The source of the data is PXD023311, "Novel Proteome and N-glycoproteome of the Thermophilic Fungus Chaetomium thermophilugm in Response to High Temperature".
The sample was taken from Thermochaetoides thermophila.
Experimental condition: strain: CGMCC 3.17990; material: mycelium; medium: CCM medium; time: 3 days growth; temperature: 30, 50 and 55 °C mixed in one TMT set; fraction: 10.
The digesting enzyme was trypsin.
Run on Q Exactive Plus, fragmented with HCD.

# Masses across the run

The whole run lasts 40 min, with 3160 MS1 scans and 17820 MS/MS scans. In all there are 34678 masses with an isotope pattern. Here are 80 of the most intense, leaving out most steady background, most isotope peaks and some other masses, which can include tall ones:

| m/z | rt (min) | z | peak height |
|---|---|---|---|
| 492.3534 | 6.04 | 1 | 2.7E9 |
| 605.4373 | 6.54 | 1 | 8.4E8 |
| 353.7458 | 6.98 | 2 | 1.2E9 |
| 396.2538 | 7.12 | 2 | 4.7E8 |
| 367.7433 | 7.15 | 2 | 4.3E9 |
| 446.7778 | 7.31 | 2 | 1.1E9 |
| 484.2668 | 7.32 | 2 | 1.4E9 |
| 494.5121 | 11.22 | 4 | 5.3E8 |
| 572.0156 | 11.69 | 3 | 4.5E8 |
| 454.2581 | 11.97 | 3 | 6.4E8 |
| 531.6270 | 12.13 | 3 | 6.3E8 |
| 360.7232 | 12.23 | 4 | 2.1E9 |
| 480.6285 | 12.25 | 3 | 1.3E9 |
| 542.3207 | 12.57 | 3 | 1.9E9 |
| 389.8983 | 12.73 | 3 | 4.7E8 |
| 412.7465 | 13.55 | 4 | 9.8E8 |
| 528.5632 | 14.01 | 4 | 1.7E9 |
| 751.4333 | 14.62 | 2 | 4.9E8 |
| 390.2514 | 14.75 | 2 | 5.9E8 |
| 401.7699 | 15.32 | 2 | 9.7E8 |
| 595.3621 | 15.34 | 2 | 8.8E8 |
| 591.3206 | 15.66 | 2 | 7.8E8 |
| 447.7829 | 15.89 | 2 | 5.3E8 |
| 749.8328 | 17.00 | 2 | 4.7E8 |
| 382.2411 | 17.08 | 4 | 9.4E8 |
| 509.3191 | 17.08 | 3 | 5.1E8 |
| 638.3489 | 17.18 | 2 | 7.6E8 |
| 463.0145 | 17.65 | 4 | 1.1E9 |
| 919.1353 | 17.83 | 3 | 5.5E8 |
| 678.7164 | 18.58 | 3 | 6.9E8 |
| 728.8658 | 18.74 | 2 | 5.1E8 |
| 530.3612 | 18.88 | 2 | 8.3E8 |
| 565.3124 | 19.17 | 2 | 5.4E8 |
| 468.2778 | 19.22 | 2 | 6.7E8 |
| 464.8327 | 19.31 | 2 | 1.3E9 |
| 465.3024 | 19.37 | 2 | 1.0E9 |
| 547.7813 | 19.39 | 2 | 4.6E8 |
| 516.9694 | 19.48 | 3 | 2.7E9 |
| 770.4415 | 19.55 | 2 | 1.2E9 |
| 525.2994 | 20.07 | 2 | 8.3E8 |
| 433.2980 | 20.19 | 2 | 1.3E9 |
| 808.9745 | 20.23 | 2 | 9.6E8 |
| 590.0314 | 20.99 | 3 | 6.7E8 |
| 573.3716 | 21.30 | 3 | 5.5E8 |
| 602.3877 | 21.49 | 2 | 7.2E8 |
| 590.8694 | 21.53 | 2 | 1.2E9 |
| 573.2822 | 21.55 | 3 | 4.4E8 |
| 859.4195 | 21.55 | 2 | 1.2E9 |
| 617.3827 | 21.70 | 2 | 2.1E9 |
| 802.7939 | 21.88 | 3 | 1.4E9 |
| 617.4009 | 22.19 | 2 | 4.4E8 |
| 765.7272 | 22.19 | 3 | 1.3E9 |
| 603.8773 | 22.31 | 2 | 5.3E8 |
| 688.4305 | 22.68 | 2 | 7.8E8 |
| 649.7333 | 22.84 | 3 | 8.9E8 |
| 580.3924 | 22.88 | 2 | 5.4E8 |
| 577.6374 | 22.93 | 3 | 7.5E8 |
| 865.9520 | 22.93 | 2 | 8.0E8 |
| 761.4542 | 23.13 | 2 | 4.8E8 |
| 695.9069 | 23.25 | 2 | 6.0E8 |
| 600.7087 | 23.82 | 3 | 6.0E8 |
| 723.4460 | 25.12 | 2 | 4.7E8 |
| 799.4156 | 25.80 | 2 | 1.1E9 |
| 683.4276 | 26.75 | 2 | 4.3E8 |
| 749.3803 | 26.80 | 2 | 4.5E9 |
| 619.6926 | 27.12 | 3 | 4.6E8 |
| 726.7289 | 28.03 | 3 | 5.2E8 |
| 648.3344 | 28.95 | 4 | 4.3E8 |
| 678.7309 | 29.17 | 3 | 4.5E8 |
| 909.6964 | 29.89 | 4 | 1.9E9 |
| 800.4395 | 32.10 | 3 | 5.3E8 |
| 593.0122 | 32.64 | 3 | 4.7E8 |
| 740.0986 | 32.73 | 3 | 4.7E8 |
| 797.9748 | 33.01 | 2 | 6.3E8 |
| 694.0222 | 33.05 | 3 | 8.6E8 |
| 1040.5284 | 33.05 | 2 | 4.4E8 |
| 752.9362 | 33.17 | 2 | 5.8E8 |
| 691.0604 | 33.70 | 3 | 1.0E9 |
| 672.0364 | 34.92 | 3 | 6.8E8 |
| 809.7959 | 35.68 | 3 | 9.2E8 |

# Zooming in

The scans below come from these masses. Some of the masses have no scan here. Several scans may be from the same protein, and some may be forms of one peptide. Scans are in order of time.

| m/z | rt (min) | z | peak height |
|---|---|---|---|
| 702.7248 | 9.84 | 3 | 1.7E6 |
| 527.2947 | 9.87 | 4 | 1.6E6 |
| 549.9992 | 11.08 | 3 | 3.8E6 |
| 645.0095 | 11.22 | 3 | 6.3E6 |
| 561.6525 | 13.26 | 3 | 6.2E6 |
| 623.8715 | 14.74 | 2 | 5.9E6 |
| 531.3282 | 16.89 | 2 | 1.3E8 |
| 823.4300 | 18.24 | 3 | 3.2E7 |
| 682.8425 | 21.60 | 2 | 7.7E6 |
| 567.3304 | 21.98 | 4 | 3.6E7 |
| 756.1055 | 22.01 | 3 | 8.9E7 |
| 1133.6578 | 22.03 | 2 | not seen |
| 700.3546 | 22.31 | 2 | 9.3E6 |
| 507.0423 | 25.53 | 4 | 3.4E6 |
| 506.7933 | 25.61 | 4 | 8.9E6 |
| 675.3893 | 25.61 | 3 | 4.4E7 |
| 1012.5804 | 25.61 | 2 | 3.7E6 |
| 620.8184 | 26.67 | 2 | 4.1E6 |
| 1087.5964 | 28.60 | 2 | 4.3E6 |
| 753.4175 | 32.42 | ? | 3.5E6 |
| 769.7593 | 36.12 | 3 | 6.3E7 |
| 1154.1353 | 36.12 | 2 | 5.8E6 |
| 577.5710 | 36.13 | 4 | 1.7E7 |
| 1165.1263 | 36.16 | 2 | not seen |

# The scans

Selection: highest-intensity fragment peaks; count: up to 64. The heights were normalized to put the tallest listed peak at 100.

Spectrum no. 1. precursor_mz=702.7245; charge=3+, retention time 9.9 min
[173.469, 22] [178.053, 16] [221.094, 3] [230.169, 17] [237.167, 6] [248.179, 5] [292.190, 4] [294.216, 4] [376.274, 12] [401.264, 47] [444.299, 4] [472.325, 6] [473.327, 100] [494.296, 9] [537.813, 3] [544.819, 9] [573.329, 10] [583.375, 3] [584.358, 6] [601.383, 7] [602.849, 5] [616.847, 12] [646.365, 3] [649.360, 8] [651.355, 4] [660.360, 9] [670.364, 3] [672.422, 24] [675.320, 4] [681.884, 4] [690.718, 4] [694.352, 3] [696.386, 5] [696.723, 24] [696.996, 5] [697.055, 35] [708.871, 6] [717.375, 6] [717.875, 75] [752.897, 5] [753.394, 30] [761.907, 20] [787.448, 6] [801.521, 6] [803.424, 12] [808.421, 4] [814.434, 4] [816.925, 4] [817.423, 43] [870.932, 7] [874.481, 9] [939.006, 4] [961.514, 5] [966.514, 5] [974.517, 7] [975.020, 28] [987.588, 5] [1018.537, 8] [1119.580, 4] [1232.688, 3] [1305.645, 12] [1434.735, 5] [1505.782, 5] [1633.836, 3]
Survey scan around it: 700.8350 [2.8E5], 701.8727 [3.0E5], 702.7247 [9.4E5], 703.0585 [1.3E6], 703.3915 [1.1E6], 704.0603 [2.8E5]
Ions assigned:
| m/z | ion |
|---|---|
| 473.327 | y2 |
| 717.875 | b10^2 |
| 401.264 | b3^2 |
| 817.423 | b12^2 |
| 697.055 | prec-NH3^3 |
| 753.394 | b11^2 |
| 696.723 | prec-H2O^3 |
| 672.422 | y4 |
| 230.169 | whole tag |
| 616.847 | b8^2 |
| 1305.645 | y11 |
| 376.274 | y1 |
| 573.329 | b7^2 |
| 874.481 | y6 |
| 494.296 | b5^2 |
| 660.360 | b9^2 |
| 544.819 | b6^2 |
| 1018.537 | y8 |
| 601.383 | y3 |
| 708.871 | b10-H2O^2 |
| 584.358 | y3-NH3 |
| 787.448 | y5 |
| 237.167 | y2^2 |
| 801.521 | b3 |
| 987.588 | b5 |
| 1434.735 | b10 |
| 961.514 | y7 |
| 1505.782 | b11 |
| 808.421 | b12-H2O^2 |
| 294.216 | b1^2 |
| 1119.580 | y9 |
| 651.355 | b9-H2O^2 |
| 583.375 | y3-H2O |
| 1232.688 | b8 |
| 1633.836 | b12 |
Interpretation: [TMT6plex]-K[TMT6plex]VDGETGSSDAQPK[TMT6plex] (confident)
Protein: Uncharacterized protein (CTHT_0020530, G0S3C6, Chaetomium thermophilum)

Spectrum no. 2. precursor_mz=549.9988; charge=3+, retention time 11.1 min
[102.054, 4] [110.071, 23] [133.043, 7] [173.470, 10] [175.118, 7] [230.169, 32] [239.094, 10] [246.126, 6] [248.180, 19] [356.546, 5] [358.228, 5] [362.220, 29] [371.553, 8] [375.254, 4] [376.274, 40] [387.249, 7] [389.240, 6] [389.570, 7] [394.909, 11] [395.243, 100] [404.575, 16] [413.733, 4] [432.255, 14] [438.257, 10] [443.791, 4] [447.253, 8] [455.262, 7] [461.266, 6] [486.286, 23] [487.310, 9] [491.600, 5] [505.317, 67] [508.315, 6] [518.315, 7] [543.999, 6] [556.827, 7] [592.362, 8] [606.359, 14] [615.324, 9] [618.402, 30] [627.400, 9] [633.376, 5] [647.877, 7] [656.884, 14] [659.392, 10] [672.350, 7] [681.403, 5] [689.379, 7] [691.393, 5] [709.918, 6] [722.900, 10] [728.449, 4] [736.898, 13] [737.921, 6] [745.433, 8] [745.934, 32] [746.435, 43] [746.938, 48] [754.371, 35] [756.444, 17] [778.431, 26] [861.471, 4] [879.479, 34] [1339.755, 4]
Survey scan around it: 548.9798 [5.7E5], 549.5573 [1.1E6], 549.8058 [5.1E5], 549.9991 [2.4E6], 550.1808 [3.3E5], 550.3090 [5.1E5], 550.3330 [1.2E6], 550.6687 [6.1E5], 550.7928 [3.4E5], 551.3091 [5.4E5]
Ions assigned:
| m/z | ion |
|---|---|
| 505.317 | y2 |
| 376.274 | y1 |
| 230.169 | whole tag |
| 438.257 | y5^2 |
| 487.310 | y2-H2O |
| 387.249 | b3^2 |
| 508.315 | b5^2 |
| 543.999 | prec-H2O^3 |
| 681.403 | y7^2 |
| 633.376 | y3 |
| 102.054 | imm(E) |
| 443.791 | b4^2 |
Interpretation: [TMT6plex]-GK[TMT6plex]EIEQEK[TMT6plex] (probable)
Protein: Uncharacterized protein (CTHT_0020530, G0S3C6, Chaetomium thermophilum)

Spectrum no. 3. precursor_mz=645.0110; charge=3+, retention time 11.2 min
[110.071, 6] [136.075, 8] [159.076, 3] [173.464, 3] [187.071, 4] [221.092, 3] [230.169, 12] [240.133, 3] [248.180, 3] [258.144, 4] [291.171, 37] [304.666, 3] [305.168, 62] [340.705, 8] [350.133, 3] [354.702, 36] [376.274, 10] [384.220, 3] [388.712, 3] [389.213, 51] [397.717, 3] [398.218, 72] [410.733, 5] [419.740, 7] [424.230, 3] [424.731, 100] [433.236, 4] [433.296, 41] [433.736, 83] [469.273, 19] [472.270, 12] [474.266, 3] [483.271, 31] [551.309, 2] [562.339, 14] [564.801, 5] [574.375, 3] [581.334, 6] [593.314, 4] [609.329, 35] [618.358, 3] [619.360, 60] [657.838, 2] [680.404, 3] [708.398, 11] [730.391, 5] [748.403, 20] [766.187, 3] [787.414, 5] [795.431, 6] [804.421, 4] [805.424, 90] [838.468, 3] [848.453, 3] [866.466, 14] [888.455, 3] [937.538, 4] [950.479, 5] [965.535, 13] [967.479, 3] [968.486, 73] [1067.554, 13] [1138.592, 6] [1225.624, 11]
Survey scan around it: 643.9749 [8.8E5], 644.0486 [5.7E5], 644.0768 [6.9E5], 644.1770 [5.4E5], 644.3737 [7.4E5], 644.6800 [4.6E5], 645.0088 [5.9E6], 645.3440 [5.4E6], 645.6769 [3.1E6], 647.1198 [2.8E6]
Ions assigned:
| m/z | ion |
|---|---|
| 424.731 | b7-H2O^2 |
| 805.424 | y6 |
| 433.736 | b7^2 |
| 968.486 | y7 |
| 398.218 | b6^2 |
| 305.168 | b4^2 |
| 619.360 | y4 |
| 389.213 | b6-H2O^2 |
| 433.296 | y2 |
| 354.702 | b5^2 |
| 609.329 | b4 |
| 483.271 | b8^2 |
| 748.403 | y5 |
| 866.466 | b7 |
| 562.339 | y3 |
| 965.535 | b8 |
| 1067.554 | y8 |
| 230.169 | whole tag |
| 472.270 | b3 |
| 1225.624 | y10 |
| 708.398 | b5 |
| 376.274 | y1 |
| 136.075 | imm(Y) |
| 795.431 | b6 |
| 1138.592 | y9 |
| 110.071 | imm(H) |
| 581.334 | a4 |
| 730.391 | y5-H2O |
| 787.414 | y6-H2O |
| 564.801 | b9^2 |
| 950.479 | y7-H2O |
| 593.314 | b10^2 |
| 258.144 | VSA internal |
| 187.071 | GE internal |
| 937.538 | a8 |
| 159.076 | SA internal |
| 350.133 | YGE internal |
| 848.453 | b7-H2O |
| 680.404 | a5 |
| 221.092 | YG internal |
| 240.133 | VSA-H2O internal |
| 838.468 | a7 |
| 474.266 | b8-H2O^2 |
| 657.838 | b11^2 |
Interpretation: [TMT6plex]-GQGHVSAVYGEGEGK[TMT6plex] (confident)
Protein: glutamate-5-semialdehyde dehydrogenase (CTHT_0051500, G0SDE5, Chaetomium thermophilum)

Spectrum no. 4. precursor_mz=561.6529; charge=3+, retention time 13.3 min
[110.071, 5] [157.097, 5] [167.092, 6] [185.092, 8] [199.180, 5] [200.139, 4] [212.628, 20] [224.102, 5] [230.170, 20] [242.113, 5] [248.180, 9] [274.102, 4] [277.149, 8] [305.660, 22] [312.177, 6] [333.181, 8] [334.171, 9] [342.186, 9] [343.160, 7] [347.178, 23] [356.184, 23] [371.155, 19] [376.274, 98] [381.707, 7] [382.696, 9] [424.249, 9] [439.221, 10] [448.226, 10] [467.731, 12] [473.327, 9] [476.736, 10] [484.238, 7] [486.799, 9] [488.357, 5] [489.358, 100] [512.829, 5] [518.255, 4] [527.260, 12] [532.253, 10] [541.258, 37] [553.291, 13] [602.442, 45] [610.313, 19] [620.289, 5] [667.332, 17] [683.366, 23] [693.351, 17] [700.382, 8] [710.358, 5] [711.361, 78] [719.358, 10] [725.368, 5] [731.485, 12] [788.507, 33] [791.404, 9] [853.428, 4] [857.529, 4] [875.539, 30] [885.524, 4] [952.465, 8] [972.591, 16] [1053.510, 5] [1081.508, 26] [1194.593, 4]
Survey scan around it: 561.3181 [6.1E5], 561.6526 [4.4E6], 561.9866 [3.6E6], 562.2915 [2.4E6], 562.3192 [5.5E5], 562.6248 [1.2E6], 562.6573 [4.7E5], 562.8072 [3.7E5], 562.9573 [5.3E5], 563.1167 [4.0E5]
Ions assigned:
| m/z | ion |
|---|---|
| 489.358 | y2 |
| 376.274 | y1 |
| 711.361 | b4 |
| 602.442 | y3 |
| 541.258 | b8^2 |
| 788.507 | y5 |
| 875.539 | y6 |
| 1081.508 | b8 |
| 683.366 | a4 |
| 356.184 | b4^2 |
| 347.178 | b4-H2O^2 |
| 305.660 | b3^2 |
| 212.628 | b1^2 |
| 230.170 | whole tag |
| 610.313 | b3 |
| 371.155 | PSGE internal |
| 693.351 | b4-H2O |
| 972.591 | y7 |
| 553.291 | b2 |
| 467.731 | b7-H2O^2 |
| 731.485 | y4 |
| 439.221 | b6-H2O^2 |
| 476.736 | b7^2 |
| 532.253 | b8-H2O^2 |
| 448.226 | b6^2 |
| 424.249 | b1 |
| 486.799 | y7^2 |
| 185.092 | PS internal |
| 952.465 | b7 |
| 277.149 | b2^2 |
| 343.160 | GTPS internal |
| 484.238 | PSGEL internal |
| 242.113 | PSG internal |
| 157.097 | PS-CO internal |
| 110.071 | imm(H) |
| 1053.510 | a8 |
| 224.102 | PSG-H2O internal |
| 1194.593 | b9 |
| 857.529 | y6-H2O |
| 274.102 | SGE internal |
Interpretation: [TMT6plex]-H[Carbamidomethyl]EGTPSGELIK[TMT6plex] (probable)
Protein: Putative cytoplasm protein (CTHT_0039900, G0S8P8, Chaetomium thermophilum)

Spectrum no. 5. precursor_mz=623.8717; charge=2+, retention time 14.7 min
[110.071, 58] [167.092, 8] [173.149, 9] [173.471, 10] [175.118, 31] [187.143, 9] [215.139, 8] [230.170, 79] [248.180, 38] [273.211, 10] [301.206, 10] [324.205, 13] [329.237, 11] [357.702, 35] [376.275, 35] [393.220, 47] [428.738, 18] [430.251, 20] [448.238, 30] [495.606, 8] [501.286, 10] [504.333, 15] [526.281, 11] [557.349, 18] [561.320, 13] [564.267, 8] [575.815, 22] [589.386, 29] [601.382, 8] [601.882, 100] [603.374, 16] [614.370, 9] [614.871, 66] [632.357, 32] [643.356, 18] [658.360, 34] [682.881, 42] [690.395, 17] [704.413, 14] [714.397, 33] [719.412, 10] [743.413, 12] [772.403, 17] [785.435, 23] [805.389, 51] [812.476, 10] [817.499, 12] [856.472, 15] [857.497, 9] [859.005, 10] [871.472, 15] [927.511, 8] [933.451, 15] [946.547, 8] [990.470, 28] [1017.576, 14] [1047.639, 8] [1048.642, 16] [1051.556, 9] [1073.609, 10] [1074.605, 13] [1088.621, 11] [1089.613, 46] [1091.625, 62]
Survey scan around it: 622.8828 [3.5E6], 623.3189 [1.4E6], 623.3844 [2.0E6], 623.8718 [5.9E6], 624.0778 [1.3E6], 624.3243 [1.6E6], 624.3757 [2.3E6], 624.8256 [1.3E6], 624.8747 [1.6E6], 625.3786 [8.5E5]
Ions assigned:
| m/z | ion |
|---|---|
| 230.170 | whole tag |
| 614.871 | prec-H2O^2 |
| 376.275 | y1 |
| 658.360 | b4 |
| 589.386 | y3 |
| 430.251 | b2 |
| 772.403 | b5 |
| 871.472 | b6 |
| 704.413 | y4 |
| 817.499 | y5 |
| 273.211 | a1 |
| 301.206 | b1 |
| 946.547 | y6 |
Interpretation: [TMT6plex]-AEIDNVK[TMT6plex] (confident)
Protein: Keratin, type II cytoskeletal 5 (KRT5, P13647, Homo sapiens) (or a close relative), a common contaminant

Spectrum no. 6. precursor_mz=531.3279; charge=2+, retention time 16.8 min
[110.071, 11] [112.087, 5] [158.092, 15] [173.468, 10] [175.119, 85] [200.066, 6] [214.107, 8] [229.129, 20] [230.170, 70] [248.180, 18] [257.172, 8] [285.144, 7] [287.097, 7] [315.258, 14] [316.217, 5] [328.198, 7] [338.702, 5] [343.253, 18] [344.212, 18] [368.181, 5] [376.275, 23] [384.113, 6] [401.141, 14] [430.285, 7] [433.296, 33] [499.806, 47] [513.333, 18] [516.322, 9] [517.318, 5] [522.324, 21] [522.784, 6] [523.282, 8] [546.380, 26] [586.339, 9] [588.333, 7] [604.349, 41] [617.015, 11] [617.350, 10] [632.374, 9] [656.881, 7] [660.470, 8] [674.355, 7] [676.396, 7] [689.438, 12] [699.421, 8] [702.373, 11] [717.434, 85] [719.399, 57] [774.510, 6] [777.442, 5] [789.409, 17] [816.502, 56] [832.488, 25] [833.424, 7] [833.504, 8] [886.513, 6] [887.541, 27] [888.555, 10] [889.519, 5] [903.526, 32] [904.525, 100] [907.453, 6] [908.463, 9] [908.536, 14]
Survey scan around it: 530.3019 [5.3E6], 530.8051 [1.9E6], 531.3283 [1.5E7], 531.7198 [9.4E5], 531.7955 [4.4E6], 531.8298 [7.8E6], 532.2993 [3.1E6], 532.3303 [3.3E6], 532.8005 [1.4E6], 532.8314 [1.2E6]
Ions assigned:
| m/z | ion |
|---|---|
| 717.434 | b5 |
| 175.119 | y1 |
| 230.170 | whole tag |
| 719.399 | y7 |
| 816.502 | b6 |
| 604.349 | b4 |
| 887.541 | b7 |
| 522.324 | prec-H2O^2 |
| 229.129 | y2-NH3 |
| 343.253 | b1 |
| 158.092 | y1-NH3 |
| 315.258 | a1 |
| 689.438 | a5 |
| 702.373 | y7-NH3 |
| 632.374 | y6 |
| 586.339 | b4-H2O |
| 699.421 | b5-H2O |
| 430.285 | b2 |
| 328.198 | y3-NH3 |
| 112.087 | imm(R-NH3) |
| 517.318 | b3 |
Interpretation: [TMT6plex]-LSSSLVAR (confident)
Protein: glutamate-5-semialdehyde dehydrogenase (CTHT_0051500, G0SDE5, Chaetomium thermophilum)

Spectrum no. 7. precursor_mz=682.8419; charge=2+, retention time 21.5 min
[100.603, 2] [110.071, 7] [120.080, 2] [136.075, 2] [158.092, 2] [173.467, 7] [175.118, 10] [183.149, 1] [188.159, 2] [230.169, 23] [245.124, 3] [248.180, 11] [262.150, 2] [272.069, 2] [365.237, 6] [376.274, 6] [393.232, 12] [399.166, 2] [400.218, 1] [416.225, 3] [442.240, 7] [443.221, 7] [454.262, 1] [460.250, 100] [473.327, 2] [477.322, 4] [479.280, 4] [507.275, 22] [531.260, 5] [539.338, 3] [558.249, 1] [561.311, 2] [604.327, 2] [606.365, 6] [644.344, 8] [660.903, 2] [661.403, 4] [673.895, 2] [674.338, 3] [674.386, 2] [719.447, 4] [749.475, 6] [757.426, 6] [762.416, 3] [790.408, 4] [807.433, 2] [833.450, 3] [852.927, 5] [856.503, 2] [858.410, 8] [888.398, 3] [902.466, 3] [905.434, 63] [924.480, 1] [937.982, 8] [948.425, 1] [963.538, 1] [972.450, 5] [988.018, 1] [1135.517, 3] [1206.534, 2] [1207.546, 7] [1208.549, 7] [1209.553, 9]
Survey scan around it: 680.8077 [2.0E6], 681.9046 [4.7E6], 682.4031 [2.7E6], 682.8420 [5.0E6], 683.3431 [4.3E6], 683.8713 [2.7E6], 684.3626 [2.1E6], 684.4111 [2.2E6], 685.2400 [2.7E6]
Ions assigned:
| m/z | ion |
|---|---|
| 460.250 | y4 |
| 905.434 | b5 |
| 230.169 | whole tag |
| 507.275 | b2 |
| 393.232 | b1 |
| 175.118 | y1 |
| 858.410 | y7 |
| 443.221 | y4-NH3 |
| 442.240 | y4-H2O |
| 365.237 | a1 |
| 972.450 | y8 |
| 479.280 | a2 |
| 790.408 | b4 |
| 762.416 | a4 |
| 245.124 | y2-NH3 |
| 136.075 | imm(Y) |
| 604.327 | b3 |
| 399.166 | PWD internal |
| 262.150 | y2 |
| 158.092 | y1-NH3 |
| 558.249 | y5-NH3 |
Interpretation: [TMT6plex]-YNPWDPTSR (confident)
Protein: Uncharacterized protein (CTHT_0020530, G0S3C6, Chaetomium thermophilum)

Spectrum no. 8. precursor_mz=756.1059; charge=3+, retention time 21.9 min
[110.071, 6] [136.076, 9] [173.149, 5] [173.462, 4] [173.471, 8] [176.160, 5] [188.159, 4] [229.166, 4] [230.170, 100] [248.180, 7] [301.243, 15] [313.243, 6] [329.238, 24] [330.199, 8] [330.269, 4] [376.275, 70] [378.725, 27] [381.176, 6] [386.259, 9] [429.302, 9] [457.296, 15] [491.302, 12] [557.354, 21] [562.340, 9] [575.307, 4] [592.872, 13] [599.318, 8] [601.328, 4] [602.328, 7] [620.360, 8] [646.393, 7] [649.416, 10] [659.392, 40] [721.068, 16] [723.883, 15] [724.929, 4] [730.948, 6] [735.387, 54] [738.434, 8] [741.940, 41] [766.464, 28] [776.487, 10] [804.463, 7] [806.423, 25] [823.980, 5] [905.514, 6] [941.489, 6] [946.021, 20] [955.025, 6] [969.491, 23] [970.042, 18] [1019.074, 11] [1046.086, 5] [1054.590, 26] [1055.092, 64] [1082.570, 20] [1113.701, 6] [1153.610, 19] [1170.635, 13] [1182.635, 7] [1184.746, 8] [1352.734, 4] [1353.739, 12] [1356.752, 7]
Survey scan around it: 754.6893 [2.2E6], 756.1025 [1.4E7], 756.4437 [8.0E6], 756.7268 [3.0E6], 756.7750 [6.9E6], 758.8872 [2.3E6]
Ions assigned:
| m/z | ion |
|---|---|
| 230.170 | whole tag |
| 376.275 | y1 |
| 735.387 | b5 |
| 659.392 | y4 |
| 766.464 | y10^2 |
| 378.725 | y5^2 |
| 806.423 | b6 |
| 329.238 | b1 |
| 969.491 | b7 |
| 557.354 | y6^2 |
| 946.021 | b14^2 |
| 1082.570 | b8 |
| 1153.610 | b9 |
| 457.296 | b3 |
| 301.243 | a1 |
| 592.872 | y7^2 |
| 491.302 | y2 |
| 649.416 | y8^2 |
| 136.076 | imm(Y) |
| 386.259 | b2 |
| 562.340 | y3 |
| 429.302 | a3 |
| 738.434 | y5-H2O |
| 1184.746 | y7 |
| 620.360 | b4 |
| 330.199 | y4^2 |
| 804.463 | b11^2 |
| 1113.701 | y6 |
| 730.948 | y9^2 |
| 905.514 | y12^2 |
| 941.489 | a7 |
| 381.176 | PPAD internal |
| 823.980 | y11^2 |
Interpretation: [TMT6plex]-VGAYDAYLAK[TMT6plex]PPADK[TMT6plex] (confident)
Protein: Putative cytoplasm protein (CTHT_0039900, G0S8P8, Chaetomium thermophilum)

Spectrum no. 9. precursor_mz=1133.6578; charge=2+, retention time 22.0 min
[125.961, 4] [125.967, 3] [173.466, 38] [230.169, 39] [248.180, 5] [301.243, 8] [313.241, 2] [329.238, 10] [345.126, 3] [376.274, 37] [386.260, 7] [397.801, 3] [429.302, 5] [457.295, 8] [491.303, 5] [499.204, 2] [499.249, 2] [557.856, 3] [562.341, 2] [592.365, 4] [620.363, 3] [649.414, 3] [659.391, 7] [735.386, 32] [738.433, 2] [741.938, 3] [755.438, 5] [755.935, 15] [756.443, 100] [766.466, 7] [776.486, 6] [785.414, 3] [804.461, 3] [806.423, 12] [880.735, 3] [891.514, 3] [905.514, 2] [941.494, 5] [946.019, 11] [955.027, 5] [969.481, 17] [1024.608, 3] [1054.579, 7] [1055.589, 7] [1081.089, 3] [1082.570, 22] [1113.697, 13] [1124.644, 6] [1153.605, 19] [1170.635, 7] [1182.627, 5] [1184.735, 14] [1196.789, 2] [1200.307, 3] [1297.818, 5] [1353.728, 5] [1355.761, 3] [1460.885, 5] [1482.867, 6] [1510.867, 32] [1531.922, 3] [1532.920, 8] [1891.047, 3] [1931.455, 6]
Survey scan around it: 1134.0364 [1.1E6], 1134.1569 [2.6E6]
The same neutral mass as scan 8, at another charge and at about the same time. Recurring here: that scan's y2, y3, y4, y6, y7, y8^2, y10^2 and y12^2.
Ions assigned:
| m/z | ion |
|---|---|
| 756.443 | y5 |
| 230.169 | whole tag |
| 376.274 | y1 |
| 1510.867 | b10 |
| 735.386 | b5 |
| 1082.570 | b8 |
| 1153.605 | b9 |
| 969.481 | b7 |
| 755.935 | b10^2 |
| 1184.735 | y7 |
| 1113.697 | y6 |
| 806.423 | b6 |
| 946.019 | b14^2 |
| 329.238 | b1 |
| 457.295 | b3 |
| 301.243 | a1 |
| 386.260 | b2 |
| 1055.589 | a8 iso1 |
| 766.466 | y10^2 |
| 659.391 | y4 |
| 1054.579 | a8 |
| 1482.867 | a10 |
| 1124.644 | prec-H2O^2 |
| 1297.818 | y8 |
| 429.302 | a3 |
| 1460.885 | y9 |
| 941.494 | a7 |
| 491.303 | y2 |
| 592.365 | a4 |
| 1531.922 | y10 |
| 804.461 | b11^2 |
| 649.414 | y8^2 |
| 1891.047 | b14 |
| 620.363 | b4 |
| 738.433 | y5-H2O |
| 905.514 | y12^2 |
| 562.341 | y3 |
Interpretation: [TMT6plex]-VGAYDAYLAK[TMT6plex]PPADK[TMT6plex] (confident)
Protein: Putative cytoplasm protein (CTHT_0039900, G0S8P8, Chaetomium thermophilum)

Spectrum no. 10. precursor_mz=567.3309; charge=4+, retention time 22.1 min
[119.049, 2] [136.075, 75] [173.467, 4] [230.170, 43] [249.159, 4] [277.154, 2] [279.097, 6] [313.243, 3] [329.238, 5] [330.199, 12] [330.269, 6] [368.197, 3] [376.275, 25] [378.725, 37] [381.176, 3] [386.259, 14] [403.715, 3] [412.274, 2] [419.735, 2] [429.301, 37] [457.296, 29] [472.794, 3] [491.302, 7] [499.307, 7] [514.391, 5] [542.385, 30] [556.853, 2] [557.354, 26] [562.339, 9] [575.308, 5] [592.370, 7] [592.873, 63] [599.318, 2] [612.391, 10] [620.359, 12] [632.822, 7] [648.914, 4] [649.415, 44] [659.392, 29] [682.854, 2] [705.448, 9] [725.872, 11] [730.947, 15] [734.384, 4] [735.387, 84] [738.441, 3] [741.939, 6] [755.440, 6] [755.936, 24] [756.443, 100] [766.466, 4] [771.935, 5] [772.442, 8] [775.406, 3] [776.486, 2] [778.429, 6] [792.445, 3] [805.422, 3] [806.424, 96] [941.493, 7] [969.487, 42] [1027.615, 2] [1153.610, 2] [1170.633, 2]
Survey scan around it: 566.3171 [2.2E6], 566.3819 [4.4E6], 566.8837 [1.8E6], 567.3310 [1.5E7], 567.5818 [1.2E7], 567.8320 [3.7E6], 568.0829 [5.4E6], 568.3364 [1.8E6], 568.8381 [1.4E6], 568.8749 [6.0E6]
Same neutral mass as scan 8, in a different charge state and at about the same time. The peaks in common include scan 8's y4, y4^2, y5^2, y6^2, y7^2, y8^2, y9^2 and y10^2.
Ions assigned:
| m/z | ion |
|---|---|
| 756.443 | y5 |
| 806.424 | b6 |
| 735.387 | b5 |
| 136.075 | imm(Y) |
| 592.873 | y7^2 |
| 649.415 | y8^2 |
| 230.170 | whole tag |
| 969.487 | b7 |
| 429.301 | a3 |
| 378.725 | y5^2 |
| 542.385 | LAK[TMT6plex] internal |
| 659.392 | y4 |
| 457.296 | b3 |
| 557.354 | y6^2 |
| 376.275 | y1 |
| 755.936 | b10^2 |
| 730.947 | y9^2 |
| 386.259 | b2 |
| 330.199 | y4^2 |
| 620.359 | b4 |
| 562.339 | y3 |
| 705.448 | YLAK[TMT6plex] internal |
| 491.302 | y2 |
| 941.493 | a7 |
| 778.429 | a6 |
| 279.097 | YD internal |
| 329.238 | b1 |
| 249.159 | YL-CO internal |
| 766.466 | y10^2 |
| 381.176 | PPAD internal |
| 738.441 | y5-H2O |
| 277.154 | YL internal |
| 1153.610 | b9 |
Interpretation: [TMT6plex]-VGAYDAYLAK[TMT6plex]PPADK[TMT6plex] (confident)
Protein: Putative cytoplasm protein (CTHT_0039900, G0S8P8, Chaetomium thermophilum)

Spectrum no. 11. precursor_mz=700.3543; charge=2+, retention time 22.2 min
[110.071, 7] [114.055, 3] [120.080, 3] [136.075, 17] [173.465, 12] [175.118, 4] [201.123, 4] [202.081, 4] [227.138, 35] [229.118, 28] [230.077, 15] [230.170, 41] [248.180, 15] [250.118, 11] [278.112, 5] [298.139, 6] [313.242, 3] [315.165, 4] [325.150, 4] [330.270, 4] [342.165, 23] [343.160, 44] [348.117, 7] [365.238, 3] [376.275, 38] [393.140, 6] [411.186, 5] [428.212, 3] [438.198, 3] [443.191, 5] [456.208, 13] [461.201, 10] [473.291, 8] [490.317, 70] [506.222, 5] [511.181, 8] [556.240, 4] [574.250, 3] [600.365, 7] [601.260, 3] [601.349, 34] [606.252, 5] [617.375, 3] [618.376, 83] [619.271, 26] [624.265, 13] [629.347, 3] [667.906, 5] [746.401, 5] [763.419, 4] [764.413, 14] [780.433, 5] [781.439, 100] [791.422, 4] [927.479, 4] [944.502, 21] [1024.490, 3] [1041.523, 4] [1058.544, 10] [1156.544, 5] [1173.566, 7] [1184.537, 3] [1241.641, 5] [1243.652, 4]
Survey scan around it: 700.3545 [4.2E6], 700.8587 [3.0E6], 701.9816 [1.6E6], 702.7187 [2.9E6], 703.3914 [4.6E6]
Ions assigned:
| m/z | ion |
|---|---|
| 781.439 | y4 |
| 618.376 | y3 |
| 490.317 | y2 |
| 343.160 | LDN internal |
| 230.170 | whole tag |
| 376.275 | y1 |
| 227.138 | b2 |
| 601.349 | y3-NH3 |
| 229.118 | LD internal |
| 619.271 | b5 |
| 342.165 | b3 |
| 944.502 | y5 |
| 136.075 | imm(Y) |
| 230.077 | DN internal |
| 764.413 | y4-NH3 |
| 456.208 | b4 |
| 250.118 | NY-CO internal |
| 1058.544 | y6 |
| 473.291 | y2-NH3 |
| 600.365 | y3-H2O |
| 1173.566 | y7 |
| 393.140 | DNY internal |
| 1156.544 | y7-NH3 |
| 278.112 | NY internal |
| 506.222 | LDNY internal |
| 927.479 | y5-NH3 |
| 202.081 | DN-CO internal |
| 1041.523 | y6-NH3 |
| 201.123 | LD-CO internal |
| 114.055 | b1 |
| 428.212 | a4 |
| 438.198 | b4-H2O |
| 601.260 | b5-H2O |
Interpretation: [Acetyl]-ALDNYYQNK[TMT6plex] (confident)
Protein: 26S proteasome regulatory subunit 8 homolog (CTHT_0007690, G0RYS1, Chaetomium thermophilum)

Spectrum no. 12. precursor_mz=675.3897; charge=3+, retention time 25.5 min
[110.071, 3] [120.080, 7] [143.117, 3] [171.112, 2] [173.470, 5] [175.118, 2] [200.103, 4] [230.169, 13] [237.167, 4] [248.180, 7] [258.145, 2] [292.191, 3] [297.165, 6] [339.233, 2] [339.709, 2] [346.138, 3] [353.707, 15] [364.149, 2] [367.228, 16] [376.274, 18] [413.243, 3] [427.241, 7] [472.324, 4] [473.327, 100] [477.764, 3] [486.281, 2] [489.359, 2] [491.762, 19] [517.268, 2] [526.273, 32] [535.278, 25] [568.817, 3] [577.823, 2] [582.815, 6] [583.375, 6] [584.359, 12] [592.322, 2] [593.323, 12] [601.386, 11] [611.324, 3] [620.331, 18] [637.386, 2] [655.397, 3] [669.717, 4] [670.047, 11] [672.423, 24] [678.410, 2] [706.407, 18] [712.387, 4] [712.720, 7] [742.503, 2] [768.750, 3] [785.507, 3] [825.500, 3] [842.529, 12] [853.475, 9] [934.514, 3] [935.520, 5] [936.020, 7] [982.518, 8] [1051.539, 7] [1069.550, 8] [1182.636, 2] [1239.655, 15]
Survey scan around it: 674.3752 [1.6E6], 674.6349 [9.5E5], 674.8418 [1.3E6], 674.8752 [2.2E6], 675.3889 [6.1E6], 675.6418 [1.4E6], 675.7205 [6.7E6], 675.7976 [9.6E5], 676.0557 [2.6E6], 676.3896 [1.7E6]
Ions assigned:
| m/z | ion |
|---|---|
| 473.327 | y2 |
| 526.273 | b7-H2O^2 |
| 535.278 | b7^2 |
| 672.423 | y4 |
| 491.762 | b6^2 |
| 376.274 | y1 |
| 706.407 | b4 |
| 620.331 | b9^2 |
| 367.228 | b1 |
| 1239.655 | b9 |
| 353.707 | b4^2 |
| 230.169 | whole tag |
| 842.529 | y6 |
| 584.359 | y3-NH3 |
| 593.323 | b3 |
| 601.386 | y3 |
| 853.475 | b5 |
| 982.518 | b6 |
| 1069.550 | b7 |
| 1051.539 | b7-H2O |
| 427.241 | b5^2 |
| 120.080 | imm(F) |
| 582.815 | b8-H2O^2 |
| 583.375 | y3-H2O |
| 297.165 | b3^2 |
| 669.717 | prec-NH3^3 |
| 237.167 | y2^2 |
| 712.387 | b11^2 |
| 200.103 | AQ internal |
| 825.500 | y6-NH3 |
| 611.324 | b9-H2O^2 |
| 785.507 | y5 |
| 110.071 | imm(H) |
| 346.138 | FES-H2O internal |
| 143.117 | LG-CO internal |
| 655.397 | y4-NH3 |
| 364.149 | FES internal |
| 171.112 | LG internal |
| 258.145 | SLG internal |
| 1182.636 | b8 |
| 678.410 | a4 |
| 339.233 | a1 |
Interpretation: [TMT6plex]-HPELFESLGIAQPK[TMT6plex] (confident)
Protein: 26S proteasome regulatory subunit 8 homolog (CTHT_0007690, G0RYS1, Chaetomium thermophilum)

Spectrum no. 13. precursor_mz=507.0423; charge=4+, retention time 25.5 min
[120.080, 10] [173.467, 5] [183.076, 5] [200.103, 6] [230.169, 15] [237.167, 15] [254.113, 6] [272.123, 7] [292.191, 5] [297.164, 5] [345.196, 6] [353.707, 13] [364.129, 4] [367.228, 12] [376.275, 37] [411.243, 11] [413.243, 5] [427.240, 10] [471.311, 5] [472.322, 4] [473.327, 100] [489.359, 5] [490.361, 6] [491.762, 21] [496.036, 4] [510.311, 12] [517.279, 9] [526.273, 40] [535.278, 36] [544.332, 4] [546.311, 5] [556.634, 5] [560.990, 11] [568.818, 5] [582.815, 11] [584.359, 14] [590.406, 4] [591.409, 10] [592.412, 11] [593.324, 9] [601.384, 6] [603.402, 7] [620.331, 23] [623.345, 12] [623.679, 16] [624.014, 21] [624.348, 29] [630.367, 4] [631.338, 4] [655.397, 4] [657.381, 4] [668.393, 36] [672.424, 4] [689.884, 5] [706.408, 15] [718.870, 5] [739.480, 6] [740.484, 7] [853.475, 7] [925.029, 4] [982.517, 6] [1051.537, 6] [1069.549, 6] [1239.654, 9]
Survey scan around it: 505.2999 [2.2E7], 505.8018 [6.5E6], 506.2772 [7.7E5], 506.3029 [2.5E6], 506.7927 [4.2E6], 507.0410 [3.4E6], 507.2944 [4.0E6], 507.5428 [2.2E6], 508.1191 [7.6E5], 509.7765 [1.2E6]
Ions assigned:
| m/z | ion |
|---|---|
| 473.327 | y2 |
| 526.273 | b7-H2O^2 |
| 376.275 | y1 |
| 535.278 | b7^2 |
| 620.331 | b9^2 |
| 491.762 | b6^2 |
| 706.408 | b4 |
| 237.167 | y2^2 |
| 230.169 | whole tag |
| 584.359 | y3-NH3 |
| 353.707 | b4^2 |
| 367.228 | b1 |
| 582.815 | b8-H2O^2 |
| 427.240 | b5^2 |
| 120.080 | imm(F) |
| 593.324 | b3 |
| 1239.654 | b9 |
| 853.475 | b5 |
| 1069.549 | b7 |
| 200.103 | AQ internal |
| 982.517 | b6 |
| 601.384 | y3 |
| 1051.537 | b7-H2O |
| 297.164 | b3^2 |
| 672.424 | y4 |
| 655.397 | y4-NH3 |
Interpretation: [TMT6plex]-HPELFESLGIAQPK[TMT6plex] isolated at M+1 (confident)
Protein: 26S proteasome regulatory subunit 8 homolog (CTHT_0007690, G0RYS1, Chaetomium thermophilum)

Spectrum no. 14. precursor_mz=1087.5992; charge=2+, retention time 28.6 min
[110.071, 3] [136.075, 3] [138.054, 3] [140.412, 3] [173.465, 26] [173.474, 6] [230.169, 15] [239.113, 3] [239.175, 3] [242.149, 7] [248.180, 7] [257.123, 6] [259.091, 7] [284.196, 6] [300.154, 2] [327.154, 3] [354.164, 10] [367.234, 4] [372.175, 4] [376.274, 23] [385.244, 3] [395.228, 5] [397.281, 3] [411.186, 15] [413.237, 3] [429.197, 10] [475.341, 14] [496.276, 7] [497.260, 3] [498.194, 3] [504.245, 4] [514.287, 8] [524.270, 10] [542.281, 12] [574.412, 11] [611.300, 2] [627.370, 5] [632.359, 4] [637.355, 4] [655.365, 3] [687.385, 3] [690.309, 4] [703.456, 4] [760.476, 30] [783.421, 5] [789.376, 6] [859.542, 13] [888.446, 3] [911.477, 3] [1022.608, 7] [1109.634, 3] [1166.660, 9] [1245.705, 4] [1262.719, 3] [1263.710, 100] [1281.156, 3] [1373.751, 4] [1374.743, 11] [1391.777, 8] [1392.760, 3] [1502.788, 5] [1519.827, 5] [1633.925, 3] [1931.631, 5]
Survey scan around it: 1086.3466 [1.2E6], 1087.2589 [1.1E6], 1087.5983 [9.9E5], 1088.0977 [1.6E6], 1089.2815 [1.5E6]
Ions assigned:
| m/z | ion |
|---|---|
| 1263.710 | y10 |
| 760.476 | y5 |
| 376.274 | y1 |
| 230.169 | whole tag |
| 411.186 | b4-H2O |
| 475.341 | y2 |
| 859.542 | y6 |
| 542.281 | b5 |
| 574.412 | y3 |
| 1374.743 | y11-NH3 |
| 354.164 | b3-H2O |
| 524.270 | b5-H2O |
| 429.197 | b4 |
| 1166.660 | y9 |
| 1391.777 | y11 |
| 514.287 | a5 |
| 259.091 | b2 |
| 1022.608 | y7 |
| 242.149 | LQ internal |
| 284.196 | LGL internal |
| 257.123 | QQ internal |
| 1502.788 | y12-NH3 |
| 1519.827 | y12 |
| 783.421 | b7 |
| 627.370 | a6 |
| 632.359 | y10^2 |
| 1245.705 | y10-H2O |
| 372.175 | b3 |
| 703.456 | y4 |
| 1373.751 | y11-H2O |
| 504.245 | PGSYV internal |
| 637.355 | b6-H2O |
| 911.477 | b8 |
| 413.237 | ELGL internal |
| 1109.634 | y8 |
| 687.385 | y11-H2O^2 |
| 397.281 | LGLL internal |
| 655.365 | b6 |
| 136.075 | imm(Y) |
| 300.154 | ELG internal |
Interpretation: EELGLLQQPGSYVGEVVK[TMT6plex] (confident)
Protein: 26S proteasome regulatory subunit 8 homolog (CTHT_0007690, G0RYS1, Chaetomium thermophilum)

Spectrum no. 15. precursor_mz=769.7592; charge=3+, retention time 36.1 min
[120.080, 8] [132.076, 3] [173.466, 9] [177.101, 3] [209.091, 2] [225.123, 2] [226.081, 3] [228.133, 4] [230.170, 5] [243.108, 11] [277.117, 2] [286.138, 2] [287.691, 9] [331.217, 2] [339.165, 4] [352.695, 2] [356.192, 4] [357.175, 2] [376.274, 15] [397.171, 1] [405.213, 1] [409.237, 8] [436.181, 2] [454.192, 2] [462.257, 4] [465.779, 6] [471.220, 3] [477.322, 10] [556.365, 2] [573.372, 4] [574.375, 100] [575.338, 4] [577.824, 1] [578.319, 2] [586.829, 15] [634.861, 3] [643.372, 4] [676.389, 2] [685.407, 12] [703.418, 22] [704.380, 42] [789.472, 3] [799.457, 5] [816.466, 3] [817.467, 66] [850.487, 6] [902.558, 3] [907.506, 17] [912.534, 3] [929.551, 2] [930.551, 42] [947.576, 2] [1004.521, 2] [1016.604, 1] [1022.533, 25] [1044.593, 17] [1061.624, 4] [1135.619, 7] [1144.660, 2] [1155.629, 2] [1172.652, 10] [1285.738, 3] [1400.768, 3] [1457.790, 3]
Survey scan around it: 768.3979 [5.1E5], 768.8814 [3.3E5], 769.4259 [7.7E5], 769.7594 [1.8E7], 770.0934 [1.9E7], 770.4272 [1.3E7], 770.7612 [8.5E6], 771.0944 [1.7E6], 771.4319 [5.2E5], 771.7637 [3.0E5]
Ions assigned:
| m/z | ion |
|---|---|
| 574.375 | y3 |
| 817.467 | b5 |
| 704.380 | b4 |
| 930.551 | b6 |
| 1022.533 | y7 |
| 703.418 | y4 |
| 1044.593 | b7 |
| 907.506 | y6 |
| 376.274 | y1 |
| 685.407 | y4-H2O |
| 243.108 | NQ internal |
| 1172.652 | b8 |
| 477.322 | y2 |
| 287.691 | y3^2 |
| 120.080 | imm(F) |
| 1135.619 | y8 |
| 850.487 | y5 |
| 230.170 | whole tag |
| 799.457 | b5-H2O |
| 575.338 | b3 |
| 462.257 | b2 |
| 228.133 | LN internal |
| 356.192 | LNQ internal |
| 912.534 | b6-H2O |
| 902.558 | a6 |
| 1400.768 | b10 |
| 1285.738 | b9 |
| 789.472 | a5 |
| 1457.790 | b11 |
| 471.220 | NQLD internal |
| 286.138 | LDG internal |
| 676.389 | a4 |
| 1004.521 | y7-H2O |
| 331.217 | b1 |
| 277.117 | FE internal |
| 556.365 | y3-H2O |
| 1155.629 | b8-NH3 |
| 357.175 | QLD internal |
| 1144.660 | a8 |
| 1016.604 | a7 |
Interpretation: [TMT6plex]-TMLELLNQLDGFEPTK[TMT6plex] (confident)
Protein: 26S proteasome regulatory subunit 8 homolog (CTHT_0007690, G0RYS1, Chaetomium thermophilum)

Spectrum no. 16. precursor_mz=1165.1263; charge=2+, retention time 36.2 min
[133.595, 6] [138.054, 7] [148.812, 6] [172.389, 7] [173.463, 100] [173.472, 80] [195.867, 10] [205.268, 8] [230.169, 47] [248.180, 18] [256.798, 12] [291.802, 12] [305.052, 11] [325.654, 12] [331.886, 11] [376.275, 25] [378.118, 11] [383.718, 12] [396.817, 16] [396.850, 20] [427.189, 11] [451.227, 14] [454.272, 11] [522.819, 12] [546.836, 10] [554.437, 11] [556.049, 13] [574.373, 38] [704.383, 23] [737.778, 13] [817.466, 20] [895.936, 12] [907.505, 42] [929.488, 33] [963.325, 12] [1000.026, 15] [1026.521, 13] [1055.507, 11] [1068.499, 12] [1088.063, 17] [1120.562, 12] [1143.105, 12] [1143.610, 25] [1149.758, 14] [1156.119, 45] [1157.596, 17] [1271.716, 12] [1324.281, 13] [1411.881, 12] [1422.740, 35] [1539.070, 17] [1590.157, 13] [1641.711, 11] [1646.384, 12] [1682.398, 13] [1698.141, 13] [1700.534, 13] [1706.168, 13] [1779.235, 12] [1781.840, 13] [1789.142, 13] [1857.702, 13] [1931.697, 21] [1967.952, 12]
Ions assigned:
| m/z | ion |
|---|---|
| 230.169 | whole tag |
| 1156.119 | prec-H2O^2 |
| 907.505 | y6 |
| 574.373 | y3 |
| 1422.740 | b10 |
| 376.275 | y1 |
| 704.383 | b4 |
| 817.466 | b5 |
| 1157.596 | y8 |
| 1000.026 | y15^2 |
Interpretation: [TMT6plex]-TMLELLNQLDGFEPTK[TMT6plex] plus a sodium ion in place of a proton (+21.982 Da), site not determined (possible)
Protein: 26S proteasome regulatory subunit 8 homolog (CTHT_0007690, G0RYS1, Chaetomium thermophilum), if the peptide is right

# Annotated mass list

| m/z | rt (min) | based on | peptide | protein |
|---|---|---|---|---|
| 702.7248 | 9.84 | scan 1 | [TMT6plex]-K[TMT6plex]VDGETGSSDAQPK[TMT6plex] | Uncharacterized protein (G0S3C6) |
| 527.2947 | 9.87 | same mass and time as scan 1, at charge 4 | [TMT6plex]-K[TMT6plex]VDGETGSSDAQPK[TMT6plex] | Uncharacterized protein (G0S3C6) |
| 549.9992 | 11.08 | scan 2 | [TMT6plex]-GK[TMT6plex]EIEQEK[TMT6plex] | Uncharacterized protein (G0S3C6) |
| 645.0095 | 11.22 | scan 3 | [TMT6plex]-GQGHVSAVYGEGEGK[TMT6plex] | glutamate-5-semialdehyde dehydrogenase (G0SDE5) |
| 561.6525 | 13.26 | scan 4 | [TMT6plex]-H[Carbamidomethyl]EGTPSGELIK[TMT6plex] | Putative cytoplasm protein (G0S8P8) |
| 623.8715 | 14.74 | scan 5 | [TMT6plex]-AEIDNVK[TMT6plex] | KRT5 of Homo sapiens (or a close relative), a contaminant |
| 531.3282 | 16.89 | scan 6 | [TMT6plex]-LSSSLVAR | glutamate-5-semialdehyde dehydrogenase (G0SDE5) |
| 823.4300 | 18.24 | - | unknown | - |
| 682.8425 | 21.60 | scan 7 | [TMT6plex]-YNPWDPTSR | Uncharacterized protein (G0S3C6) |
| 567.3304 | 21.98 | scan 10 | [TMT6plex]-VGAYDAYLAK[TMT6plex]PPADK[TMT6plex] | Putative cytoplasm protein (G0S8P8) |
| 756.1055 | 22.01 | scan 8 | [TMT6plex]-VGAYDAYLAK[TMT6plex]PPADK[TMT6plex] | Putative cytoplasm protein (G0S8P8) |
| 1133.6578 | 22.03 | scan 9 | [TMT6plex]-VGAYDAYLAK[TMT6plex]PPADK[TMT6plex] | Putative cytoplasm protein (G0S8P8) |
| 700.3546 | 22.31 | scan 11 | [Acetyl]-ALDNYYQNK[TMT6plex] | 26S proteasome regulatory subunit 8 homolog (G0RYS1) |
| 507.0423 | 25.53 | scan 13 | [TMT6plex]-HPELFESLGIAQPK[TMT6plex] isolated at M+1 | 26S proteasome regulatory subunit 8 homolog (G0RYS1) |
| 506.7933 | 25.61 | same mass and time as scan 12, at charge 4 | [TMT6plex]-HPELFESLGIAQPK[TMT6plex] | 26S proteasome regulatory subunit 8 homolog (G0RYS1) |
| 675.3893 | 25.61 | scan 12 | [TMT6plex]-HPELFESLGIAQPK[TMT6plex] | 26S proteasome regulatory subunit 8 homolog (G0RYS1) |
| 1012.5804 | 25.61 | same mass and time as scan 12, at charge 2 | [TMT6plex]-HPELFESLGIAQPK[TMT6plex] | 26S proteasome regulatory subunit 8 homolog (G0RYS1) |
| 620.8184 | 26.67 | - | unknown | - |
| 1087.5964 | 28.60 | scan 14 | EELGLLQQPGSYVGEVVK[TMT6plex] | 26S proteasome regulatory subunit 8 homolog (G0RYS1) |
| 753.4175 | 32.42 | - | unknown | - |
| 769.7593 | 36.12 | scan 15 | [TMT6plex]-TMLELLNQLDGFEPTK[TMT6plex] | 26S proteasome regulatory subunit 8 homolog (G0RYS1) |
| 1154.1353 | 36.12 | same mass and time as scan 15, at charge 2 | [TMT6plex]-TMLELLNQLDGFEPTK[TMT6plex] | 26S proteasome regulatory subunit 8 homolog (G0RYS1) |
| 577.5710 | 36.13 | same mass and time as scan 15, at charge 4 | [TMT6plex]-TMLELLNQLDGFEPTK[TMT6plex] | 26S proteasome regulatory subunit 8 homolog (G0RYS1) |
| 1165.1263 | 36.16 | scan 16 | [TMT6plex]-TMLELLNQLDGFEPTK[TMT6plex] and a sodium ion in place of a proton (+21.982 Da), position not fixed by the fragments (only a guess) | 26S proteasome regulatory subunit 8 homolog (G0RYS1), if the peptide is right |

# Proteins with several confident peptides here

- Scans 1, 2 and 7: 3 peptides of Uncharacterized protein (CTHT_0020530, G0S3C6, Chaetomium thermophilum). These scans cover residues 567-575, 856-869 and 1013-1020 of its 1033 residues.
- Scans 3 and 6: 2 peptides of glutamate-5-semialdehyde dehydrogenase (CTHT_0051500, G0SDE5, Chaetomium thermophilum). These scans cover residues 68-75 and 422-436 of its 447 residues.
- Scans 4, 8, 9 and 10: 2 peptides of Putative cytoplasm protein (CTHT_0039900, G0S8P8, Chaetomium thermophilum). These scans cover residues 16-41 of its 252 residues.
- Scans 11, 12, 13, 14 and 15: 4 peptides of 26S proteasome regulatory subunit 8 homolog (CTHT_0007690, G0RYS1, Chaetomium thermophilum). These scans cover residues 2-10, 44-61, 154-167 and 255-270 of its 389 residues. Scan 16 may belong here too.